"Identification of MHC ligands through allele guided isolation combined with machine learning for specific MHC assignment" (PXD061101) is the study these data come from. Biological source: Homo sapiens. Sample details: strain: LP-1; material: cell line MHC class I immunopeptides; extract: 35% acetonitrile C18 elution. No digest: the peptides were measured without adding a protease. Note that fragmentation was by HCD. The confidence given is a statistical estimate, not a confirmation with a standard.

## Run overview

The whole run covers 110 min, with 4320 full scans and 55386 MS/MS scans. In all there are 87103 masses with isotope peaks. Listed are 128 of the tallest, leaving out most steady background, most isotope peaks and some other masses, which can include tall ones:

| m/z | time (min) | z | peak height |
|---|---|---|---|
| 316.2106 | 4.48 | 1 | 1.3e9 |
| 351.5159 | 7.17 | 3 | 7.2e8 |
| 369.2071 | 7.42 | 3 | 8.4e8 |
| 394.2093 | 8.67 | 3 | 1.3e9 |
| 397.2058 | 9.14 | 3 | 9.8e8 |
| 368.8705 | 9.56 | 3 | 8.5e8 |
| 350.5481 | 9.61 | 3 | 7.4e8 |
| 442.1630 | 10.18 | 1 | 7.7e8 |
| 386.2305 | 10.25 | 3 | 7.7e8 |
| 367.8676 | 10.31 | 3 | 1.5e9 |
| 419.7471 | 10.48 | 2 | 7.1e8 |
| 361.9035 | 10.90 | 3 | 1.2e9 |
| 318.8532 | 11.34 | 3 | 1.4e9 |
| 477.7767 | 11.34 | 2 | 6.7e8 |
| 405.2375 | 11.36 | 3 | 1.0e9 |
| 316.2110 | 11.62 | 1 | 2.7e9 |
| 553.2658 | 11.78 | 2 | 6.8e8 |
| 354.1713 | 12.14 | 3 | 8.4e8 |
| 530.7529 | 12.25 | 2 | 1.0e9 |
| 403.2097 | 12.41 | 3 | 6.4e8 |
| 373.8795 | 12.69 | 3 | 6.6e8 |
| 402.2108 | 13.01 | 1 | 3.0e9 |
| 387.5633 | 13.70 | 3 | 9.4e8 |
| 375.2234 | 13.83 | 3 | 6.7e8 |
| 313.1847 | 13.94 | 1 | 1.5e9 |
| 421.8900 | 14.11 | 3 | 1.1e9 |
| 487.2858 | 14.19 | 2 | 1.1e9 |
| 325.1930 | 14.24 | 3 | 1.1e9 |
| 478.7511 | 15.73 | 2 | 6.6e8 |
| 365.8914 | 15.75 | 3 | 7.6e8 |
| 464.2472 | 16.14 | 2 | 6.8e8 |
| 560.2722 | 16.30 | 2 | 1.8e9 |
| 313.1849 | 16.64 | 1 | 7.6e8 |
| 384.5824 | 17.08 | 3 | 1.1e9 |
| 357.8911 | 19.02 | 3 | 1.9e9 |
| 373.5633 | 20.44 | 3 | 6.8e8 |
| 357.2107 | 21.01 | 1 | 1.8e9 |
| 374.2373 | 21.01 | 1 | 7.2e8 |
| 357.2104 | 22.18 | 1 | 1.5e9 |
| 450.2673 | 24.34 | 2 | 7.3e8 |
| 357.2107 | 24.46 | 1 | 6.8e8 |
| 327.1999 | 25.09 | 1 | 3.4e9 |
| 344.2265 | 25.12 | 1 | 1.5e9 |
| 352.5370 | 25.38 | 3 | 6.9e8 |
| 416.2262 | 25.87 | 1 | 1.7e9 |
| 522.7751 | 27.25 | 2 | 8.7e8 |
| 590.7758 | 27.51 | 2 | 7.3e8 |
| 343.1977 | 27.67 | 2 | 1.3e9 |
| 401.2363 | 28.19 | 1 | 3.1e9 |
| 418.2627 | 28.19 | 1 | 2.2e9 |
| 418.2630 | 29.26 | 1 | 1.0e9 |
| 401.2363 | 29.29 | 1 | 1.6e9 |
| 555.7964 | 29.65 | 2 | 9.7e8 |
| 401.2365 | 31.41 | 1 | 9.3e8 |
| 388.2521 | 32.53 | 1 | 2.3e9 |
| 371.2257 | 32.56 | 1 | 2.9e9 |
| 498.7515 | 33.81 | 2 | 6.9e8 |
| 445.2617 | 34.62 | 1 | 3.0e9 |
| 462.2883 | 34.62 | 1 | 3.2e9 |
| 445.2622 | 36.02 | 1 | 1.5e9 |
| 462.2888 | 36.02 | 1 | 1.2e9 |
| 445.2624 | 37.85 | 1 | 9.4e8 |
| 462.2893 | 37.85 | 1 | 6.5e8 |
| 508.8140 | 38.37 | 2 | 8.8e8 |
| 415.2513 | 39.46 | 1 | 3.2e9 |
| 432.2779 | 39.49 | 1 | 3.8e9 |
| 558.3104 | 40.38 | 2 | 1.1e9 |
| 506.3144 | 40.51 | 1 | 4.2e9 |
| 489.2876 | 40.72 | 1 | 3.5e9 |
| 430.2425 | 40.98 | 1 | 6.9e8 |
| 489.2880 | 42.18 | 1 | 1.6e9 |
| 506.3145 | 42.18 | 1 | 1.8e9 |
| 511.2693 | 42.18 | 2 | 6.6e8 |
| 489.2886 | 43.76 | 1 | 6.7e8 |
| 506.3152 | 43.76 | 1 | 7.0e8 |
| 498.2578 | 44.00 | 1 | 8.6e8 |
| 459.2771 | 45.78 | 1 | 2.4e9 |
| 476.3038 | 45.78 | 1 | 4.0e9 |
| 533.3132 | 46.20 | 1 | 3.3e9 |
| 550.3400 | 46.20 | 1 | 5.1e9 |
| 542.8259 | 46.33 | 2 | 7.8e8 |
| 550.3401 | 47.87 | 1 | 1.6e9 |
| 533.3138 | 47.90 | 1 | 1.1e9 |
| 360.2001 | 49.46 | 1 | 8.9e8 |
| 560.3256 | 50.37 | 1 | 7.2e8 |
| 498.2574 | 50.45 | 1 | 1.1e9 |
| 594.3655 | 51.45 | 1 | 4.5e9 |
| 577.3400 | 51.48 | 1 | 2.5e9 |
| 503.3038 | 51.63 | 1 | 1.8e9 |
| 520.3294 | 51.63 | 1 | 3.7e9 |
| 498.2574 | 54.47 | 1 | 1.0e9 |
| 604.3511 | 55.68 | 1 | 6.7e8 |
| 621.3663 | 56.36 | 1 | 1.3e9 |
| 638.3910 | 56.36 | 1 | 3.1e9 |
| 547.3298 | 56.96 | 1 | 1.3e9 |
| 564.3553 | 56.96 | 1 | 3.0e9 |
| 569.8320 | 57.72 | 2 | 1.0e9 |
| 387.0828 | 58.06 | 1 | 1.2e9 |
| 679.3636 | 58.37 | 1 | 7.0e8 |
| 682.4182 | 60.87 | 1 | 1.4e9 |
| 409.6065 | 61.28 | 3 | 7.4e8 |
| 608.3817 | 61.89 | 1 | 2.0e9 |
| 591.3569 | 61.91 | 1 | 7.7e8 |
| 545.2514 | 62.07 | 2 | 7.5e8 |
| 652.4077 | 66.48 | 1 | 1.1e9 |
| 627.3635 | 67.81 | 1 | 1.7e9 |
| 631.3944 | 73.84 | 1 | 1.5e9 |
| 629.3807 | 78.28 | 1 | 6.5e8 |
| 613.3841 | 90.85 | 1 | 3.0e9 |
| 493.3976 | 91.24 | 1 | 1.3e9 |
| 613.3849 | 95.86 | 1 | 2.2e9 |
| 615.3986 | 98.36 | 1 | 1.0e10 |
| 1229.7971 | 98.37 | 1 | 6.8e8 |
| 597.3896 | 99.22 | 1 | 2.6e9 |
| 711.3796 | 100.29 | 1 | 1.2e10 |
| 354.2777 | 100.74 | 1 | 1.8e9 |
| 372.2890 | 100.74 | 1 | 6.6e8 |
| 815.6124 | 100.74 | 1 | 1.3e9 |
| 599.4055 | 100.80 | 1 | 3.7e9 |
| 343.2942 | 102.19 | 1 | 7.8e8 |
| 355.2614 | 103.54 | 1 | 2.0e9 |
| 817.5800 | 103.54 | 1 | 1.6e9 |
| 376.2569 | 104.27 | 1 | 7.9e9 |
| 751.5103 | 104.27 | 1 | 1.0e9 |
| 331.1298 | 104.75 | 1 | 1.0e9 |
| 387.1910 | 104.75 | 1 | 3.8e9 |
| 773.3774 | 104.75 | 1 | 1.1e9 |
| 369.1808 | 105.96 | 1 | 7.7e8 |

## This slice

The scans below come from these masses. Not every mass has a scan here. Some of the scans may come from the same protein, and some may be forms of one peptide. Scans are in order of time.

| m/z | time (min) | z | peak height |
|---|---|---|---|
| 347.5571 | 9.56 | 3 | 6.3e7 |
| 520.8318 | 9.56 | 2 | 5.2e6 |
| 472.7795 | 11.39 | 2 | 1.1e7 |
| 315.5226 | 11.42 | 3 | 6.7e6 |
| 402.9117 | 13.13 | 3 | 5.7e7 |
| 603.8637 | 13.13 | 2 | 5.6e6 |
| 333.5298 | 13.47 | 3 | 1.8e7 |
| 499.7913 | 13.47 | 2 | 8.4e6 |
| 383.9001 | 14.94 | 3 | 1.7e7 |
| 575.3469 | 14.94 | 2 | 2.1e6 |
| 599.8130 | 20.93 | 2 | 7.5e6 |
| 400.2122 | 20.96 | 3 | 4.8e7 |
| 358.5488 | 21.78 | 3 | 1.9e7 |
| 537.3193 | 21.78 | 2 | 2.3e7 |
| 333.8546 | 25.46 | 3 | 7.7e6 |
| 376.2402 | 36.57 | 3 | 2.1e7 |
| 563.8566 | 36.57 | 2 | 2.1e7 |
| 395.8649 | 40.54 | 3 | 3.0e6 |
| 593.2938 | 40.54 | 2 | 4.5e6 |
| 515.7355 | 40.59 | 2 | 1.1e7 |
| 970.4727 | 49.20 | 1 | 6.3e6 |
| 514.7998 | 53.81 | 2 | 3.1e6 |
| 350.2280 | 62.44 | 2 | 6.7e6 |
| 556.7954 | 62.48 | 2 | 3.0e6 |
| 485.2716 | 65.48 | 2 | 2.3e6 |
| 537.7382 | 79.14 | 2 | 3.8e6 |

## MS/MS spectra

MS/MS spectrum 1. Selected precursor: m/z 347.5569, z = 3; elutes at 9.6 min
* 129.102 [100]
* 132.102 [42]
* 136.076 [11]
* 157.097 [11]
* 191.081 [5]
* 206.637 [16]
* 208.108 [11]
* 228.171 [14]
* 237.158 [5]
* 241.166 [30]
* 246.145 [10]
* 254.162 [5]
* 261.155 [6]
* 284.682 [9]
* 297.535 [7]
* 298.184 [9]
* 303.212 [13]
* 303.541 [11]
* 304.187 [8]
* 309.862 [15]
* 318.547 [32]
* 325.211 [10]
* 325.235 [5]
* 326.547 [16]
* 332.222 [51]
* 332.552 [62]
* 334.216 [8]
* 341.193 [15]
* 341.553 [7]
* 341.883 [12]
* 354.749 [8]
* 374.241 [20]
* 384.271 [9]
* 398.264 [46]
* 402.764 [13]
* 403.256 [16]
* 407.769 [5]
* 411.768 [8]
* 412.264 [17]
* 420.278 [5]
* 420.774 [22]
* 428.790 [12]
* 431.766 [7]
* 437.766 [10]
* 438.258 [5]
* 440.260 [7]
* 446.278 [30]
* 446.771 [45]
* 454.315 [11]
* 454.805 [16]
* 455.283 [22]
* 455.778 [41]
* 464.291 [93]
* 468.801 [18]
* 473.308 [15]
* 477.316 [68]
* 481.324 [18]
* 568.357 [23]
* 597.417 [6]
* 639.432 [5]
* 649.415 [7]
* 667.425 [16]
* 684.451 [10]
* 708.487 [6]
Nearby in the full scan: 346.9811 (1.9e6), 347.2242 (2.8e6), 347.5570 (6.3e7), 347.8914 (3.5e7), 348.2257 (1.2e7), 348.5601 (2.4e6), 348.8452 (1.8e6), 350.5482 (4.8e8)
Proposed peptide: SPRVKVKNL
Confidence in the match: almost certain, 99%
Source protein: Trifunctional purine biosynthetic protein adenosine-3 (GART, P22102)
What each peak is: 132.10 y1 | 157.10 a2 | 237.16 y4²⁺ | 246.15 y2 | 284.68 b5²⁺ | 318.55 y8³⁺ | 325.21 b6-H2O²⁺ | 334.22 b6²⁺ | 341.19 b3 | 341.55 parent-H2O³⁺ | 341.88 parent-NH3³⁺ | 374.24 y3 | 384.27 internal RVK | 398.26 b7²⁺ | 412.26 a4 | 420.28 y7-NH3²⁺ | 428.79 y7²⁺ | 440.26 b4 | 446.28 b8-H2O²⁺ | 446.77 b8-NH3²⁺ | 455.28 b8²⁺ | 468.80 y8-NH3²⁺ | 473.31 y4 | 477.32 y8²⁺ | 481.32 internal PRVK | 568.36 b5 | 639.43 a6 | 649.42 b6-H2O | 667.43 b6 | 708.49 internal PRVKVK

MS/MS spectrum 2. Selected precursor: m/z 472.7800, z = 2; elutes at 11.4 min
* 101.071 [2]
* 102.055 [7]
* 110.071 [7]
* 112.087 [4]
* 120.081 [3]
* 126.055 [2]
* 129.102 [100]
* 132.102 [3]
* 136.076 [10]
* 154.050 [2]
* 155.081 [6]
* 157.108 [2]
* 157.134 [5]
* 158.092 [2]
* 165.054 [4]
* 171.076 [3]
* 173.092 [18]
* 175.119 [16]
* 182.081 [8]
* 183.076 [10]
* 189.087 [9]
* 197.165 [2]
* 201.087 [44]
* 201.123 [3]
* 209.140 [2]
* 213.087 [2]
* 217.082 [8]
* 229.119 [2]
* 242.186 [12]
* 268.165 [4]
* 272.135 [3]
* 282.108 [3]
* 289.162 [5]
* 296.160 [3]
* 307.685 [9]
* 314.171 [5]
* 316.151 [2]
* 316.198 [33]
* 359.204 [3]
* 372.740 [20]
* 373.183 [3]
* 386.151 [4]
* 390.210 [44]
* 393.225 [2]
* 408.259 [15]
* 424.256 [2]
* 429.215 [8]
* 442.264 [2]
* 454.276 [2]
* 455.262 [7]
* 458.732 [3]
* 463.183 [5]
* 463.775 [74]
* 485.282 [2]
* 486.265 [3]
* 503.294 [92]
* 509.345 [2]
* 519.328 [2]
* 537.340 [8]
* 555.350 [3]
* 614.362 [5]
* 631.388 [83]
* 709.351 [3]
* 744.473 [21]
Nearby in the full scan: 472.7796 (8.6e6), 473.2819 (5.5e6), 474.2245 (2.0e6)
Proposed peptide: EAIKITNR
Confidence in the match: almost certain, 99%
Source protein: V-type proton ATPase subunit D (ATP6V1D, Q9Y5K8)
What each peak is: 102.06 a1 | 112.09 immonium R-NH3 | 157.11 y1-H2O | 158.09 y1-NH3 | 173.09 a2 | 175.12 y1 | 183.08 b2-H2O | 201.09 b2 | 242.19 internal IK | 272.14 y2-NH3 | 289.16 y2 | 296.16 b3-H2O | 307.69 y5-NH3²⁺ | 314.17 b3 | 316.20 y5²⁺ | 372.74 y6²⁺ | 373.18 y3-NH3 | 390.21 y3 | 408.26 y7²⁺ | 424.26 b4-H2O | 442.26 b4 | 463.78 parent-H2O²⁺ | 485.28 y4-H2O | 486.27 y4-NH3 | 503.29 y4 | 537.34 b5-H2O | 555.35 b5 | 614.36 y5-NH3 | 631.39 y5 | 744.47 y6

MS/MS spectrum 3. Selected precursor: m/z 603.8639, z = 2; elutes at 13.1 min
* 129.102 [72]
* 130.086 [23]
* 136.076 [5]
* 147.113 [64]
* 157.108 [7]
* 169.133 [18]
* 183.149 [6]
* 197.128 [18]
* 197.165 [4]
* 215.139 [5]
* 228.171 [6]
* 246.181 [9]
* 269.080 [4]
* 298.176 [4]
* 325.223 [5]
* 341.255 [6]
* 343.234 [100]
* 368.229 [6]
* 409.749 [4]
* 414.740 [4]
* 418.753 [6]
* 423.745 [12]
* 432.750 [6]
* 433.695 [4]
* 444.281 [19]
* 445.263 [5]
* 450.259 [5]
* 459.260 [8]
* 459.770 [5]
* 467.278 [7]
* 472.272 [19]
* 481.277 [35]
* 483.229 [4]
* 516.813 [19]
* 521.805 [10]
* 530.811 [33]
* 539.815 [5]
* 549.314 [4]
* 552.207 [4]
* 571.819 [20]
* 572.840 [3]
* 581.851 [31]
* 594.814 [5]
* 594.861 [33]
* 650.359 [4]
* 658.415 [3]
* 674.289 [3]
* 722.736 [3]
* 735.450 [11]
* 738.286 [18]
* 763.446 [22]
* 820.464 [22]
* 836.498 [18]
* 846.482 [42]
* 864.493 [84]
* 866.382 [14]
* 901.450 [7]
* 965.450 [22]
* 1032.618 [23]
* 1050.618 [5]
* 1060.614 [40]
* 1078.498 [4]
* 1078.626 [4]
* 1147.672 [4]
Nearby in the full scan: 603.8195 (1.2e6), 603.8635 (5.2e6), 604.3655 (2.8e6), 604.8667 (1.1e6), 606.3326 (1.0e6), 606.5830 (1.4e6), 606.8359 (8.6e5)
Proposed peptide: RTKYTITPVK
Confidence in the match: almost certain, 99%
Source protein: Large ribosomal subunit protein uL2m (MRPL2, Q5T653)
What each peak is: 129.10 y1-H2O | 130.09 y1-NH3 | 136.08 immonium Y | 147.11 y1 | 169.13 internal PV-CO | 197.13 internal PV | 215.14 internal TI | 228.17 y2-H2O | 246.18 y2 | 298.18 internal TPV | 325.22 y3-H2O | 343.23 y3 | 423.75 b7-H2O²⁺ | 432.75 b7²⁺ | 444.28 y4 | 472.27 b8-H2O²⁺ | 481.28 b8²⁺ | 521.81 b9-H2O²⁺ | 530.81 b9²⁺ | 549.31 b4 | 594.86 parent-H2O²⁺ | 650.36 b5 | 658.42 y6 | 735.45 a6 | 763.45 b6 | 836.50 a7 | 846.48 b7-H2O | 864.49 b7 | 1032.62 a9 | 1050.62 y9 | 1060.61 b9

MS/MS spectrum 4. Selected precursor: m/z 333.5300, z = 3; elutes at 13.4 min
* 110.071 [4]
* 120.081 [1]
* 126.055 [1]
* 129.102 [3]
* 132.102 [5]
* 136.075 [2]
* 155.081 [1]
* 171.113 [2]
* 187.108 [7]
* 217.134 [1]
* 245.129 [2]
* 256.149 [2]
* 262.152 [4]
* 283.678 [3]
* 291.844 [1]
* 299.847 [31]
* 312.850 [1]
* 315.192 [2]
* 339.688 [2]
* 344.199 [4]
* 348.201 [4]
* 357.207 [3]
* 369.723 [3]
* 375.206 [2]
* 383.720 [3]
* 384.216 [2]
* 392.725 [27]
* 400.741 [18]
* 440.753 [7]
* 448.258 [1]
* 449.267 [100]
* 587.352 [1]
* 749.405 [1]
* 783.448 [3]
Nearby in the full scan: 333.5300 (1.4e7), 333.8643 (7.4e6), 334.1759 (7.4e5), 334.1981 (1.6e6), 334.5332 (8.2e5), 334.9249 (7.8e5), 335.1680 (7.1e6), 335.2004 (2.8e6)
Proposed peptide: TPGRVREAL
Confidence in the match: almost certain, 98%
Source protein: Periodic tryptophan protein 2 homolog (PWP2, Q15269)
What each peak is: 132.10 y1 | 155.08 internal PG | 171.11 a2 | 299.85 y8³⁺ | 400.74 y7²⁺ | 440.75 y8-NH3²⁺ | 449.27 y8²⁺ | 587.35 y5 | 783.45 y7-NH3

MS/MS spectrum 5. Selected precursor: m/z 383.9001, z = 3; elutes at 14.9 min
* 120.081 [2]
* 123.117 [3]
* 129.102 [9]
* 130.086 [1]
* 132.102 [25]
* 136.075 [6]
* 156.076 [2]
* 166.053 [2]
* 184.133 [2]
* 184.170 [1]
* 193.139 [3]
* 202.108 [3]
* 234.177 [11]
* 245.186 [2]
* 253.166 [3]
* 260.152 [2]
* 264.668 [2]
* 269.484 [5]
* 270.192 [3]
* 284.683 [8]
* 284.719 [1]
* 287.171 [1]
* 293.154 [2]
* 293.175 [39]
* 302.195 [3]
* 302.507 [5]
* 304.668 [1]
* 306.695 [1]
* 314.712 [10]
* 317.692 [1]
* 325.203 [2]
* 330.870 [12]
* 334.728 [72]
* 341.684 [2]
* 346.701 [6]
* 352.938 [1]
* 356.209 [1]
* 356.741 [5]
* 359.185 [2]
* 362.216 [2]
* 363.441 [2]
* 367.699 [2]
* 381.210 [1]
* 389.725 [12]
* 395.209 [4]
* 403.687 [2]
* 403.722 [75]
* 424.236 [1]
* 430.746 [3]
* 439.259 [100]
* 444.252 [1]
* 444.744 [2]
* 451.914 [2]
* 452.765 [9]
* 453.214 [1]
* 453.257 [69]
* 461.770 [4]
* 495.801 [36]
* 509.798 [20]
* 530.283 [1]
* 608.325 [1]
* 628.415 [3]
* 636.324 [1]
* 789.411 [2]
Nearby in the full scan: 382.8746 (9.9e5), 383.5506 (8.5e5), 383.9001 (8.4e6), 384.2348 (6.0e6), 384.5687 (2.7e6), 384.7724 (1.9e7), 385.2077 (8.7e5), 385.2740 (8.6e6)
Proposed peptide: IRHERNVIL
Confidence in the match: almost certain, 99%
Source protein: FMR1-interacting protein NUFIP1 (NUFIP1, Q9UHK0)
What each peak is: 132.10 y1 | 245.19 y2 | 253.17 b2-NH3 | 270.19 b2 | 346.70 b5²⁺ | 395.21 b6-NH3²⁺ | 403.72 b6²⁺ | 444.25 b7-H2O²⁺ | 444.74 b7-NH3²⁺ | 453.26 b7²⁺ | 509.80 b8²⁺ | 789.41 b6-NH3

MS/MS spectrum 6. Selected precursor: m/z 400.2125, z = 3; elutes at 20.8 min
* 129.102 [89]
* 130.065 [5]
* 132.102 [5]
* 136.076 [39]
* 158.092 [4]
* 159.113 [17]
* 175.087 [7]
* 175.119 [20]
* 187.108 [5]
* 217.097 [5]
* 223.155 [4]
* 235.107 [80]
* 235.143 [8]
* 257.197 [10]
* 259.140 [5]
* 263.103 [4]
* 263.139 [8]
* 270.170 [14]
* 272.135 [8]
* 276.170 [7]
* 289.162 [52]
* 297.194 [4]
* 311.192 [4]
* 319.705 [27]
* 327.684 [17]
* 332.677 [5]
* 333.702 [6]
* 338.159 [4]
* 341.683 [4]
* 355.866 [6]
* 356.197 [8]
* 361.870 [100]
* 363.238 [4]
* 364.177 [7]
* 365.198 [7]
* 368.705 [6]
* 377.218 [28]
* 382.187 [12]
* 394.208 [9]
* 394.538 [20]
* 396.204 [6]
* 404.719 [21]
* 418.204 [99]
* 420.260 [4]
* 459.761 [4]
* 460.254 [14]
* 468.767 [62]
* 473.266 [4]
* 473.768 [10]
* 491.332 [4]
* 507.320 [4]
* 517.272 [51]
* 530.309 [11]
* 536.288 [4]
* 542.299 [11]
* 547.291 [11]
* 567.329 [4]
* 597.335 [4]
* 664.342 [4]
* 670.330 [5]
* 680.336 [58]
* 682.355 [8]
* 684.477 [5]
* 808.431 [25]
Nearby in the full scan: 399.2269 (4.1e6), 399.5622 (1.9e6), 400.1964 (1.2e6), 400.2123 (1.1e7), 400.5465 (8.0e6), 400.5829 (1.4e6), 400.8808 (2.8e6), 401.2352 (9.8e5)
Proposed peptide: DFKKYVENR
Confidence in the match: almost certain, 99%
Source protein: Krueppel-like factor 10 (KLF10, Q13118)
What each peak is: 136.08 immonium Y | 158.09 y1-NH3 | 175.12 y1 | 235.11 a2 | 235.14 internal YV-CO | 257.20 internal KK | 259.14 y4²⁺ | 263.10 b2 | 263.14 internal YV | 272.14 y2-NH3 | 276.17 internal FK | 289.16 y2 | 332.68 b5-H2O²⁺ | 341.68 b5²⁺ | 361.87 y8³⁺ | 394.21 parent-H2O³⁺ | 394.54 parent-NH3³⁺ | 396.20 y6-NH3²⁺ | 404.72 y6²⁺ | 418.20 y3 | 420.26 internal KKY | 459.76 y7-H2O²⁺ | 460.25 y7-NH3²⁺ | 468.77 y7²⁺ | 517.27 y4 | 542.30 y8²⁺ | 567.33 internal FKKY | 664.34 b5-H2O | 680.34 y5 | 682.36 b5 | 808.43 y6

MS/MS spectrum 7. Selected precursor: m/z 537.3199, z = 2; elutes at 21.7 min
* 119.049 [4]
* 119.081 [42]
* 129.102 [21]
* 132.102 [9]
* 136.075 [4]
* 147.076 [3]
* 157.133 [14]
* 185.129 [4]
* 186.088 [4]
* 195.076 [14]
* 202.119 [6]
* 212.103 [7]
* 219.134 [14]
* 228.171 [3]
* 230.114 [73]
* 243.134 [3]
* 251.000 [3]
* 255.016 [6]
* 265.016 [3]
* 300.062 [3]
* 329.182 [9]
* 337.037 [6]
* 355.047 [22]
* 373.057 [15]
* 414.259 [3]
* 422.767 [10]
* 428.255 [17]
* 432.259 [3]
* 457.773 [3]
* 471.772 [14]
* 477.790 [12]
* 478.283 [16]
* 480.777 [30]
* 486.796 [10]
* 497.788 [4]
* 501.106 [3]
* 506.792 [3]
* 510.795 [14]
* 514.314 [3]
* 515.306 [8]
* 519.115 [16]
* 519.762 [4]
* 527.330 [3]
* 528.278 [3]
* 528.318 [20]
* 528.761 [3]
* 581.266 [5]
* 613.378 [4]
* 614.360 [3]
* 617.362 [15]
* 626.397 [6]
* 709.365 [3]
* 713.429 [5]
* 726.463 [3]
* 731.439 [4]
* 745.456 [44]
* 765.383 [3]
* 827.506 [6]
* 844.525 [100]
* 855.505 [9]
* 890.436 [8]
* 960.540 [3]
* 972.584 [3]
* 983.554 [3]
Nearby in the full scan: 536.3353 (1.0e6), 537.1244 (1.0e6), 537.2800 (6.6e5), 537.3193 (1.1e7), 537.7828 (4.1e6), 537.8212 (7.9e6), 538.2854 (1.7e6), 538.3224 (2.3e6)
Proposed peptide: TQVKRLESL
Confidence in the match: almost certain, 99%
Source protein: Unconventional myosin-XVIIIa (MYO18A, Q92614)
What each peak is: 132.10 y1 | 202.12 a2 | 212.10 b2-H2O | 219.13 y2 | 228.17 internal VK | 230.11 b2 | 243.13 internal LE | 329.18 b3 | 422.77 y7²⁺ | 428.26 b7²⁺ | 471.77 b8²⁺ | 477.79 y8-H2O²⁺ | 478.28 y8-NH3²⁺ | 486.80 y8²⁺ | 527.33 internal KRLE | 528.32 parent-H2O²⁺ | 613.38 b5 | 617.36 y5 | 726.46 b6 | 745.46 y6 | 827.51 y7-NH3 | 844.53 y7 | 855.51 b7 | 972.58 y8

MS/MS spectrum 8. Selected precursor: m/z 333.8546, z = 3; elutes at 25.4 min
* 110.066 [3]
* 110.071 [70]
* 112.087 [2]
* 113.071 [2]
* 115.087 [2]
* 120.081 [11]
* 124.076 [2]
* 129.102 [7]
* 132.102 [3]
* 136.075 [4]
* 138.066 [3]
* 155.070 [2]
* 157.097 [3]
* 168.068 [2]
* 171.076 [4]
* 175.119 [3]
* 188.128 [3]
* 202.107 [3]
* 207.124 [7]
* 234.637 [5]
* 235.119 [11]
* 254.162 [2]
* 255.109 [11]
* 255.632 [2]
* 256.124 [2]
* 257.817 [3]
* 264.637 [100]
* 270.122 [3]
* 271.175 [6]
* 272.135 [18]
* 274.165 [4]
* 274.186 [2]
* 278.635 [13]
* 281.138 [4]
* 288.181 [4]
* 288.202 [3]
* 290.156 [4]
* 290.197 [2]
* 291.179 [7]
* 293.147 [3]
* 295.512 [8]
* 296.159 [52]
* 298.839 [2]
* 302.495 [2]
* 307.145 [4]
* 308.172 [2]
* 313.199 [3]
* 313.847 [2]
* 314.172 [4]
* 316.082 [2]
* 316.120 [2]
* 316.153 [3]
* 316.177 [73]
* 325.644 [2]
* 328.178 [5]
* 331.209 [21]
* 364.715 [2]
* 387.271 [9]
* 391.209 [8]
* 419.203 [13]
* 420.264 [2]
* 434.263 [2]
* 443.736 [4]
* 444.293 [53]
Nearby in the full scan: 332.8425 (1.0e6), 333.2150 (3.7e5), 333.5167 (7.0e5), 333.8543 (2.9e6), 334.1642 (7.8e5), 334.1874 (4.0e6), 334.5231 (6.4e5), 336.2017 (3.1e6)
Proposed peptide: DRFHGVRL
Confidence in the match: almost certain, 99%
Source protein: Caspase recruitment domain-containing protein 8 (CARD8, Q9Y2G2)
What each peak is: 110.07 immonium H | 112.09 immonium R-NH3 | 120.08 immonium F | 132.10 y1 | 255.11 b2-NH3 | 270.12 b4-NH3²⁺ | 271.18 y2-NH3 | 272.14 b2 | 278.64 b4²⁺ | 288.20 y2 | 291.18 y5²⁺ | 295.51 y7³⁺ | 307.15 b5²⁺ | 313.20 internal GVR | 328.18 parent-NH3³⁺ | 364.72 y6²⁺ | 387.27 y3 | 391.21 a3 | 419.20 b3 | 444.29 y4

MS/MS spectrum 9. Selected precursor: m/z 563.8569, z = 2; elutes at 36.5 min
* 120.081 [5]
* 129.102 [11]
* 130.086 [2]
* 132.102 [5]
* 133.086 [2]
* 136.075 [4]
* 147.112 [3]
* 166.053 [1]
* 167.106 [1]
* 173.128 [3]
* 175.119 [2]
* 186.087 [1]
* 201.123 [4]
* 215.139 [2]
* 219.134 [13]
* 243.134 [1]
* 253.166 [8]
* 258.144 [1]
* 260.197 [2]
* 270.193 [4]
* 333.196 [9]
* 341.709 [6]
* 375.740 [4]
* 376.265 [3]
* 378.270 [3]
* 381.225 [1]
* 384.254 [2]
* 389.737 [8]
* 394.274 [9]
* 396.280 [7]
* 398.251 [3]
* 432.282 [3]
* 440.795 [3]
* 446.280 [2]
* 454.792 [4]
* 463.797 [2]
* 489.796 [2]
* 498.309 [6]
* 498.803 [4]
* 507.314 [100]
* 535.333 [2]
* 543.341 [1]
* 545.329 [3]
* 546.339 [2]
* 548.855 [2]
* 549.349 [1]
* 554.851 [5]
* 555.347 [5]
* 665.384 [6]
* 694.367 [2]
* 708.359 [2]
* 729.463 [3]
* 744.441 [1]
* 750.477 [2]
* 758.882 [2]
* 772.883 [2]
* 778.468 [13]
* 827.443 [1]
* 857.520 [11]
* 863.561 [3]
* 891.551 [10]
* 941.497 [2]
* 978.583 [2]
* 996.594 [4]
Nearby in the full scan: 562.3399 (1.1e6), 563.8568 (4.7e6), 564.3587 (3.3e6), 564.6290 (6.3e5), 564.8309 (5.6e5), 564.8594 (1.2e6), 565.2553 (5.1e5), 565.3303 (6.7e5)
Proposed peptide: IRQQRLISI
Confidence in the match: almost certain, 99%
Source protein: Nonsense-mediated mRNA decay factor SMG7 (SMG7, Q92540)
What each peak is: 132.10 y1 | 201.12 y2-H2O | 219.13 y2 | 253.17 b2-NH3 | 270.19 b2 | 333.20 b5-NH3²⁺ | 341.71 b5²⁺ | 381.23 b3-NH3 | 389.74 b6-NH3²⁺ | 398.25 b3 | 446.28 b7-NH3²⁺ | 454.79 b7²⁺ | 489.80 b8-NH3²⁺ | 498.31 b8²⁺ | 498.80 y8-NH3²⁺ | 507.31 y8²⁺ | 554.85 parent-H2O²⁺ | 555.35 parent-NH3²⁺ | 665.38 b5-NH3 | 729.46 y6 | 778.47 b6-NH3 | 857.52 y7 | 891.55 b7-NH3 | 978.58 b8-NH3 | 996.59 y8-NH3

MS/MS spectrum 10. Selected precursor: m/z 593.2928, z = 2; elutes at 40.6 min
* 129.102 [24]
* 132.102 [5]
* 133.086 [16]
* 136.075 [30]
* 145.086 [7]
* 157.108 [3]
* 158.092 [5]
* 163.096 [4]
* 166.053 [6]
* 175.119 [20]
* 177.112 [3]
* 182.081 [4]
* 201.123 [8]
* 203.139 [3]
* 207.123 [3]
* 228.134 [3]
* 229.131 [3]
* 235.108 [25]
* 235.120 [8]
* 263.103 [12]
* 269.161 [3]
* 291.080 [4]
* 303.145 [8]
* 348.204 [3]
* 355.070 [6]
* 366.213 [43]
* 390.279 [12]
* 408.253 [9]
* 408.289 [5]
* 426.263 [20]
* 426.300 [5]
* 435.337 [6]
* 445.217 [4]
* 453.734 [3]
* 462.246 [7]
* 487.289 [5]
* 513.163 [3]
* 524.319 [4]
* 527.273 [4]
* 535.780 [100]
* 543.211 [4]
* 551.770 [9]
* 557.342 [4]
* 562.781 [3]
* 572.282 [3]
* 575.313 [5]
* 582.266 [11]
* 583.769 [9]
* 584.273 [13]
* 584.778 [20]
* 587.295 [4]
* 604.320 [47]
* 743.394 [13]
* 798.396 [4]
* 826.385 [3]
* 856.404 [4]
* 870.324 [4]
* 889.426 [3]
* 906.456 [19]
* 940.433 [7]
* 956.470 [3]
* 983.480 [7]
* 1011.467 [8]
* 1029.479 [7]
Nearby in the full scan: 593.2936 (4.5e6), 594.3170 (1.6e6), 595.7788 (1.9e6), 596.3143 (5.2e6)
Proposed peptide: DFYRPFNAR
Confidence in the match: almost certain, 99%
Source protein: Carbohydrate sulfotransferase 15 (CHST15, Q7LFX5)
What each peak is: 136.08 immonium Y | 157.11 y1-H2O | 158.09 y1-NH3 | 175.12 y1 | 229.13 y2-NH3 | 235.11 a2 | 263.10 b2 | 453.73 y7-NH3²⁺ | 462.25 y7²⁺ | 535.78 y8²⁺ | 582.27 b4 | 584.78 parent-NH3²⁺ | 587.30 y5-NH3 | 604.32 y5 | 743.39 y6-NH3 | 798.40 a6 | 826.39 b6 | 906.46 y7-NH3 | 940.43 b7 | 1011.47 b8

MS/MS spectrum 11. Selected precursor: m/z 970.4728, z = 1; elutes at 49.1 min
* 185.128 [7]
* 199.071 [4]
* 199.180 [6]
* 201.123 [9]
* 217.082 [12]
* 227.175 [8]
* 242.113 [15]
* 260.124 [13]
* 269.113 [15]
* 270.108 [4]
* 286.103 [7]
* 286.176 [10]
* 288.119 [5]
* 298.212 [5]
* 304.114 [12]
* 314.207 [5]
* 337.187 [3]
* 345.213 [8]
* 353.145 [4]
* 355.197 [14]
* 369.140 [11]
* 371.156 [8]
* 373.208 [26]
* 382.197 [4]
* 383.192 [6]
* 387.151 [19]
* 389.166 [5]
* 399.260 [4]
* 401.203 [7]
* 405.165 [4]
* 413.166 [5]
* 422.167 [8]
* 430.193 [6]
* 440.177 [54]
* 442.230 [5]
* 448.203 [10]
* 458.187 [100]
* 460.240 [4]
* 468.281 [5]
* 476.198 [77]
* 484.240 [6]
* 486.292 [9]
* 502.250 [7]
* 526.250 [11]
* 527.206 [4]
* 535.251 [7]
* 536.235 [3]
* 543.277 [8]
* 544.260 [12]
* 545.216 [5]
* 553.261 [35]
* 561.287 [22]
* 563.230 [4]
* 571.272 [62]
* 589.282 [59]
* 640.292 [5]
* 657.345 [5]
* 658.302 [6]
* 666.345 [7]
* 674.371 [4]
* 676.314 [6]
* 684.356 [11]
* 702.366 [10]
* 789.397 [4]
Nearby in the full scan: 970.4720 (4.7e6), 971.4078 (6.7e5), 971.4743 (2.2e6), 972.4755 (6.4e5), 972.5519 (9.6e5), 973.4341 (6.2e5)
Proposed peptide: SESTAIISY
Confidence in the match: almost certain, 99%
Source protein: Protein-lysine N-methyltransferase EEF2KMT (EEF2KMT, Q96G04)
What each peak is: 185.13 internal AI | 199.18 internal II-CO | 201.12 internal IS | 217.08 b2 | 227.18 internal II | 242.11 internal STA-H2O | 260.12 internal STA | 269.11 y2 | 286.18 internal TAI | 298.21 internal AII | 304.11 b3 | 314.21 internal IIS | 373.21 internal STAI | 382.20 y3 | 387.15 b4-H2O | 389.17 internal ESTA | 399.26 internal TAII | 405.17 b4 | 448.20 a5 | 458.19 b5-H2O | 476.20 b5 | 561.29 a6 | 571.27 b6-H2O | 589.28 b6 | 674.37 a7 | 684.36 b7-H2O | 702.37 b7 | 789.40 b8

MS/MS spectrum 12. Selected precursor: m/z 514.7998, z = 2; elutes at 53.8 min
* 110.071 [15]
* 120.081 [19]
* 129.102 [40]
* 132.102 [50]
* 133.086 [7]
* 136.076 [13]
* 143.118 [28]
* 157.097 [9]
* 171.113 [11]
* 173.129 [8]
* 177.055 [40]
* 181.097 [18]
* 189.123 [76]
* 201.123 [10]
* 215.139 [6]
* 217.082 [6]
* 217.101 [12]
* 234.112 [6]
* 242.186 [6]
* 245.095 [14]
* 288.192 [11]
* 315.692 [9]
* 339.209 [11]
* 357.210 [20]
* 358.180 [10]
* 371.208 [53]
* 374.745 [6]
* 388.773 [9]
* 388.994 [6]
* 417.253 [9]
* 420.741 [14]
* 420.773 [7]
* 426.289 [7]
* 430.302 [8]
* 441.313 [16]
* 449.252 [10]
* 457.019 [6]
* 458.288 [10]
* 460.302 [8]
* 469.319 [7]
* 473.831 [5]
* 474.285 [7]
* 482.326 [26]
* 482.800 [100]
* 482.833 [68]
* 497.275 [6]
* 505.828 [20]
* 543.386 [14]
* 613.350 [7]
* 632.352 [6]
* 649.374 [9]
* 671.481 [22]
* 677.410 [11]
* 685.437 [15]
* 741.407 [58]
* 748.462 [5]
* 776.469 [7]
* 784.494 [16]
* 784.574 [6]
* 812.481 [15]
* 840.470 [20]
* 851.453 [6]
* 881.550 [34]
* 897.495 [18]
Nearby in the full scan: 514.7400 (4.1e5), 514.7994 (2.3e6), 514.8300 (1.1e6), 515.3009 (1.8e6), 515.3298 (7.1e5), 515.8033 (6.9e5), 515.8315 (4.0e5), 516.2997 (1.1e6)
Proposed peptide: M[Oxidation]PVRLQVGL
Confidence in the match: almost certain, 99%
Source protein: Carbohydrate sulfotransferase 15 (CHST15, Q7LFX5)
What each peak is: 132.10 y1 | 171.11 y2-H2O | 181.10 b2-CH4SO | 189.12 y2 | 217.10 a2 | 245.10 b2 | 288.19 y3 | 371.21 b6²⁺ | 420.74 b7²⁺ | 449.25 b8²⁺ | 482.80 parent-CH4SO²⁺ | 613.35 b5 | 677.41 b6-CH4SO | 685.44 y6 | 741.41 b6 | 812.48 a7 | 840.47 b7 | 881.55 y8 | 897.50 b8
Likely interfering peptide: M[Oxidation]PIKLKIGL/2 at m/z 514.83, with 358.18 b3 | 430.30 y4 | 543.39 y5 | 671.48 y6

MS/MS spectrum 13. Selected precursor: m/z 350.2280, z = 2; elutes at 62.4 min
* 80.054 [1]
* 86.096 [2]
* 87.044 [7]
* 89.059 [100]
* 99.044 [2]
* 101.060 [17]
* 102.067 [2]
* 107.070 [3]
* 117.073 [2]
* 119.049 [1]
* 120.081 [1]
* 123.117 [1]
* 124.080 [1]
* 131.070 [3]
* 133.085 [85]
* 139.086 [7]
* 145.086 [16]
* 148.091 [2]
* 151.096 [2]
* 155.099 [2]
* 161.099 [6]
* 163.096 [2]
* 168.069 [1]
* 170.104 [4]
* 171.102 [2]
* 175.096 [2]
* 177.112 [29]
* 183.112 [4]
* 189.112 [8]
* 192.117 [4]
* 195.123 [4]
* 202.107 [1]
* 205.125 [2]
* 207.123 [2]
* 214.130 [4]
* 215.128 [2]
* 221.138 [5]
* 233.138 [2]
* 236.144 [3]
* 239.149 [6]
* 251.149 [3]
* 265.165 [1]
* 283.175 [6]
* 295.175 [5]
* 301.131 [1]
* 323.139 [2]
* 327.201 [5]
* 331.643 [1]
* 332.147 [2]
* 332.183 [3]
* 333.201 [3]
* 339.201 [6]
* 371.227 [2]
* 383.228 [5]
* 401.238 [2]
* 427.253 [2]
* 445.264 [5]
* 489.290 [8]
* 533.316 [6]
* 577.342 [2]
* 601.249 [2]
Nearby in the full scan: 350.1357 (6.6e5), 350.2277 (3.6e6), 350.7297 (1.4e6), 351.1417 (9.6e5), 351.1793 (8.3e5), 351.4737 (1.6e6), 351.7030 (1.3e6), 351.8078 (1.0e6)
Proposed peptide: none found

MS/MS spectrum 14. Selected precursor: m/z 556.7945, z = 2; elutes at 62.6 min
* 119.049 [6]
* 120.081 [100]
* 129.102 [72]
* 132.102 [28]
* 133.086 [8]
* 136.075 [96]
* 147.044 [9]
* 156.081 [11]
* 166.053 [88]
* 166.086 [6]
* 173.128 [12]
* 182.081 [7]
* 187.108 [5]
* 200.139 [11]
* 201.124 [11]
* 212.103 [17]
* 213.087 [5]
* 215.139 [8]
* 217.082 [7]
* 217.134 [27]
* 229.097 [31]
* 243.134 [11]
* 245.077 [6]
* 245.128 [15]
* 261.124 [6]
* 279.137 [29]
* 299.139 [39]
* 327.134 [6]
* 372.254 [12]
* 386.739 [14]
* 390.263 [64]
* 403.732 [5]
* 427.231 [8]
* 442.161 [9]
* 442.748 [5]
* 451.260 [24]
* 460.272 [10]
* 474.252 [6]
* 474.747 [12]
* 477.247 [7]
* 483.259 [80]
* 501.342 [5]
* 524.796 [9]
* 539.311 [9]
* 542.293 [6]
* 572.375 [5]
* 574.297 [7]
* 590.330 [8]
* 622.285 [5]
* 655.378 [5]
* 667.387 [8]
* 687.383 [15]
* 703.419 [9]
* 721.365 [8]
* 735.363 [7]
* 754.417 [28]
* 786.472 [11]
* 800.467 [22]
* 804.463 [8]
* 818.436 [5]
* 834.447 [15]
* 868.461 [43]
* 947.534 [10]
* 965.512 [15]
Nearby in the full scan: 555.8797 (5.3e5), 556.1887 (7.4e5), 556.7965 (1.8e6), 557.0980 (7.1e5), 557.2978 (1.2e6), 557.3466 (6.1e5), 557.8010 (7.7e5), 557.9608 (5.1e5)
Proposed peptide: FPNSKFLLM[Oxidation]
Confidence in the match: almost certain, 99%
Source protein: Protein-tyrosine sulfotransferase 2 (TPST2, O60704)
What each peak is: 120.08 immonium F | 166.05 y1 | 212.10 internal PN | 215.14 y2-CH4SO | 217.13 a2 | 245.13 b2 | 279.14 y2 | 427.23 internal PNSK | 451.26 y8-CH4SO²⁺ | 474.25 y8-H2O²⁺ | 474.75 y8-NH3²⁺ | 477.25 internal NSKF | 483.26 y8²⁺ | 524.80 parent-CH4SO²⁺ | 574.30 b5 | 667.39 y5 | 687.38 internal PNSKFL | 721.37 b6 | 754.42 y6 | 804.46 y7-CH4SO | 834.45 b7 | 868.46 y7 | 947.53 b8 | 965.51 y8

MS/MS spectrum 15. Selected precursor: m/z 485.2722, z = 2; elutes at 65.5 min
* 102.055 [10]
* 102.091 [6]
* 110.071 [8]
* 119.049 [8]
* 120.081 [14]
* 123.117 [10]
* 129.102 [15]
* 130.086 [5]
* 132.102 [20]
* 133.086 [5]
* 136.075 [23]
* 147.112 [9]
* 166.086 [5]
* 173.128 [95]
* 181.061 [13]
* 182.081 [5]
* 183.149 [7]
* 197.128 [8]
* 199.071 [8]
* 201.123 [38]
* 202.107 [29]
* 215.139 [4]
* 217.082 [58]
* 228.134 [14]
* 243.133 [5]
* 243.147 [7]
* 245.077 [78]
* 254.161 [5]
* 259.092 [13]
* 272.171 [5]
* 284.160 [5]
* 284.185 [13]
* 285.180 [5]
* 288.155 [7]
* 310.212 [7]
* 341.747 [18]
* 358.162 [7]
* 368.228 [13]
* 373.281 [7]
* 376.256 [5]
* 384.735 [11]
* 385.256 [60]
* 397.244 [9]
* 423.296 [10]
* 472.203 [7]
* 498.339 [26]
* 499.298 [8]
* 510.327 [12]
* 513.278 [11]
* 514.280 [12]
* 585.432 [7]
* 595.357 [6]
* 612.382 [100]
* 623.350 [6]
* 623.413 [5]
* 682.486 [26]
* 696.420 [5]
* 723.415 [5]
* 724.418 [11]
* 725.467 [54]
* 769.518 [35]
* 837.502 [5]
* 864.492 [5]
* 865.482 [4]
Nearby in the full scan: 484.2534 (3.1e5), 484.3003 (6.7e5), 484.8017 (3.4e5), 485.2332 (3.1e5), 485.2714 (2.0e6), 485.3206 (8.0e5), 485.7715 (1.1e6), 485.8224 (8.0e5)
Proposed peptide: DEINIPRL
Confidence in the match: almost certain, 99%
Source protein: Fanconi anemia group D2 protein (FANCD2, Q9BXW9)
What each peak is: 102.06 immonium E | 132.10 y1 | 215.14 internal EI-CO | 217.08 a2 | 228.13 internal IN | 243.13 internal EI | 245.08 b2 | 254.16 internal PR | 358.16 b3 | 368.23 y3-NH3 | 385.26 y3 | 472.20 b4 | 498.34 y4 | 595.36 y5-NH3 | 612.38 y5 | 725.47 y6

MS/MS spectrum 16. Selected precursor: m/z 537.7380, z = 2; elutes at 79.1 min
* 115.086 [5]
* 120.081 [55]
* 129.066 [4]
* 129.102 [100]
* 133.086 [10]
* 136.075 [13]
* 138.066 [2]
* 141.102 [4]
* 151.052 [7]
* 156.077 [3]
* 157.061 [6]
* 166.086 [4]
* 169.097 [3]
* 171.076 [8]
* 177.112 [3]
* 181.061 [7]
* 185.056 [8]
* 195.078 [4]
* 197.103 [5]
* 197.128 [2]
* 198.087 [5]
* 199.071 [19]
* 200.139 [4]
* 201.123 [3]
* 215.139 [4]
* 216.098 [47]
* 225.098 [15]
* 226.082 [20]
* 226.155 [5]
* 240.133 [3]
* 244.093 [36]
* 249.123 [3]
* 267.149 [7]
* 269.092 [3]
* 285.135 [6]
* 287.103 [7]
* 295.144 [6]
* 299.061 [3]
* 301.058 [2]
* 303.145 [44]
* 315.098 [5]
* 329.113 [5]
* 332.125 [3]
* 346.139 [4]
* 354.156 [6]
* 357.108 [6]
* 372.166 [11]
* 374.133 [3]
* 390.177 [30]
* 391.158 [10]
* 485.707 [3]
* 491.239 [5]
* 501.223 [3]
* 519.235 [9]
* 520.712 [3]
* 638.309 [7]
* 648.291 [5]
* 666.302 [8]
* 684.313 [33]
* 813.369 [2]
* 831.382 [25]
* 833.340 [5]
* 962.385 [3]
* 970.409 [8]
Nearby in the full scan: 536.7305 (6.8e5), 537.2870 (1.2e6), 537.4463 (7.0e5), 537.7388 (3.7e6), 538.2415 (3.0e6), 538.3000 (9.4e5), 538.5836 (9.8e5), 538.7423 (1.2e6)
Proposed peptide: NEFFFSHF
Confidence in the match: about even, 55%
Not ruled out: QDFFFSHF (less likely, 30%)
Source protein: Folliculin-interacting protein 1 (FNIP1, Q8TF40), if the peptide is right
What each peak is (first sequence): 120.08 immonium F | 166.09 y1 | 197.10 internal SH-CO | 216.10 a2 | 225.10 internal SH | 226.08 b2-H2O | 244.09 b2 | 267.15 internal FF-CO | 285.14 y2-H2O | 295.14 internal FF | 303.15 y2 | 372.17 y3-H2O | 374.13 b3-NH3 | 390.18 y3 | 391.16 b3 | 519.24 y4-H2O | 666.30 y5-H2O | 684.31 y5 | 813.37 y6-H2O | 831.38 y6

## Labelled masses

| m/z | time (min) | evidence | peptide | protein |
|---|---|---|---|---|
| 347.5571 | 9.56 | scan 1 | SPRVKVKNL | GART |
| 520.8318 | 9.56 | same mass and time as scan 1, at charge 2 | SPRVKVKNL | GART |
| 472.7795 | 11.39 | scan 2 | EAIKITNR | ATP6V1D |
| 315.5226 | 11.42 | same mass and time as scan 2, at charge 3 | EAIKITNR | ATP6V1D |
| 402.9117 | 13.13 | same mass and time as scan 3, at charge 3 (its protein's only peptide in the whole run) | RTKYTITPVK | MRPL2 (rests on one peptide) |
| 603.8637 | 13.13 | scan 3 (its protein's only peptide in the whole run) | RTKYTITPVK | MRPL2 (rests on one peptide) |
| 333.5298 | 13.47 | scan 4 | TPGRVREAL | PWP2 |
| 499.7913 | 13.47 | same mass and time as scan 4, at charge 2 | TPGRVREAL | PWP2 |
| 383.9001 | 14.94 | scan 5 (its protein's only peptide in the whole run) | IRHERNVIL | NUFIP1 (rests on one peptide) |
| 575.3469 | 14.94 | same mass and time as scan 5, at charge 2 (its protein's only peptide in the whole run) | IRHERNVIL | NUFIP1 (rests on one peptide) |
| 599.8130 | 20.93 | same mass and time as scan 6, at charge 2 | DFKKYVENR | KLF10 |
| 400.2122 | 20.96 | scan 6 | DFKKYVENR | KLF10 |
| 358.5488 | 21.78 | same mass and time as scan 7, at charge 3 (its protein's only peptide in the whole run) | TQVKRLESL | MYO18A (rests on one peptide) |
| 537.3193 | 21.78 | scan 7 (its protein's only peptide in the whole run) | TQVKRLESL | MYO18A (rests on one peptide) |
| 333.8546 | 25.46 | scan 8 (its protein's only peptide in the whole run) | DRFHGVRL | CARD8 (rests on one peptide) |
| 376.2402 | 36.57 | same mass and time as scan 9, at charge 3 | IRQQRLISI | SMG7 |
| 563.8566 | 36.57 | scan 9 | IRQQRLISI | SMG7 |
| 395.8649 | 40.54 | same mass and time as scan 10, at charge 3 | DFYRPFNAR | CHST15 |
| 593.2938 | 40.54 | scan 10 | DFYRPFNAR | CHST15 |
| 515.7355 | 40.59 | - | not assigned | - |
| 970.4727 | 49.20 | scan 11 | SESTAIISY | EEF2KMT |
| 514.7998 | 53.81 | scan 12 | M[Oxidation]PVRLQVGL | CHST15 |
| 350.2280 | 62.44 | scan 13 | not assigned | - |
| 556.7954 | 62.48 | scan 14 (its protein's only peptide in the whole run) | FPNSKFLLM[Oxidation] | TPST2 (rests on one peptide) |
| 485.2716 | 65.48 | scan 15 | DEINIPRL | FANCD2 |
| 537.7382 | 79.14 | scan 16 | NEFFFSHF (uncertain) | FNIP1, if the peptide is right |

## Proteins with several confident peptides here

- Scans 10 and 12: 2 peptides of Carbohydrate sulfotransferase 15 (CHST15, Q7LFX5). These scans cover residues 448-456 and 538-546 of its 561 residues.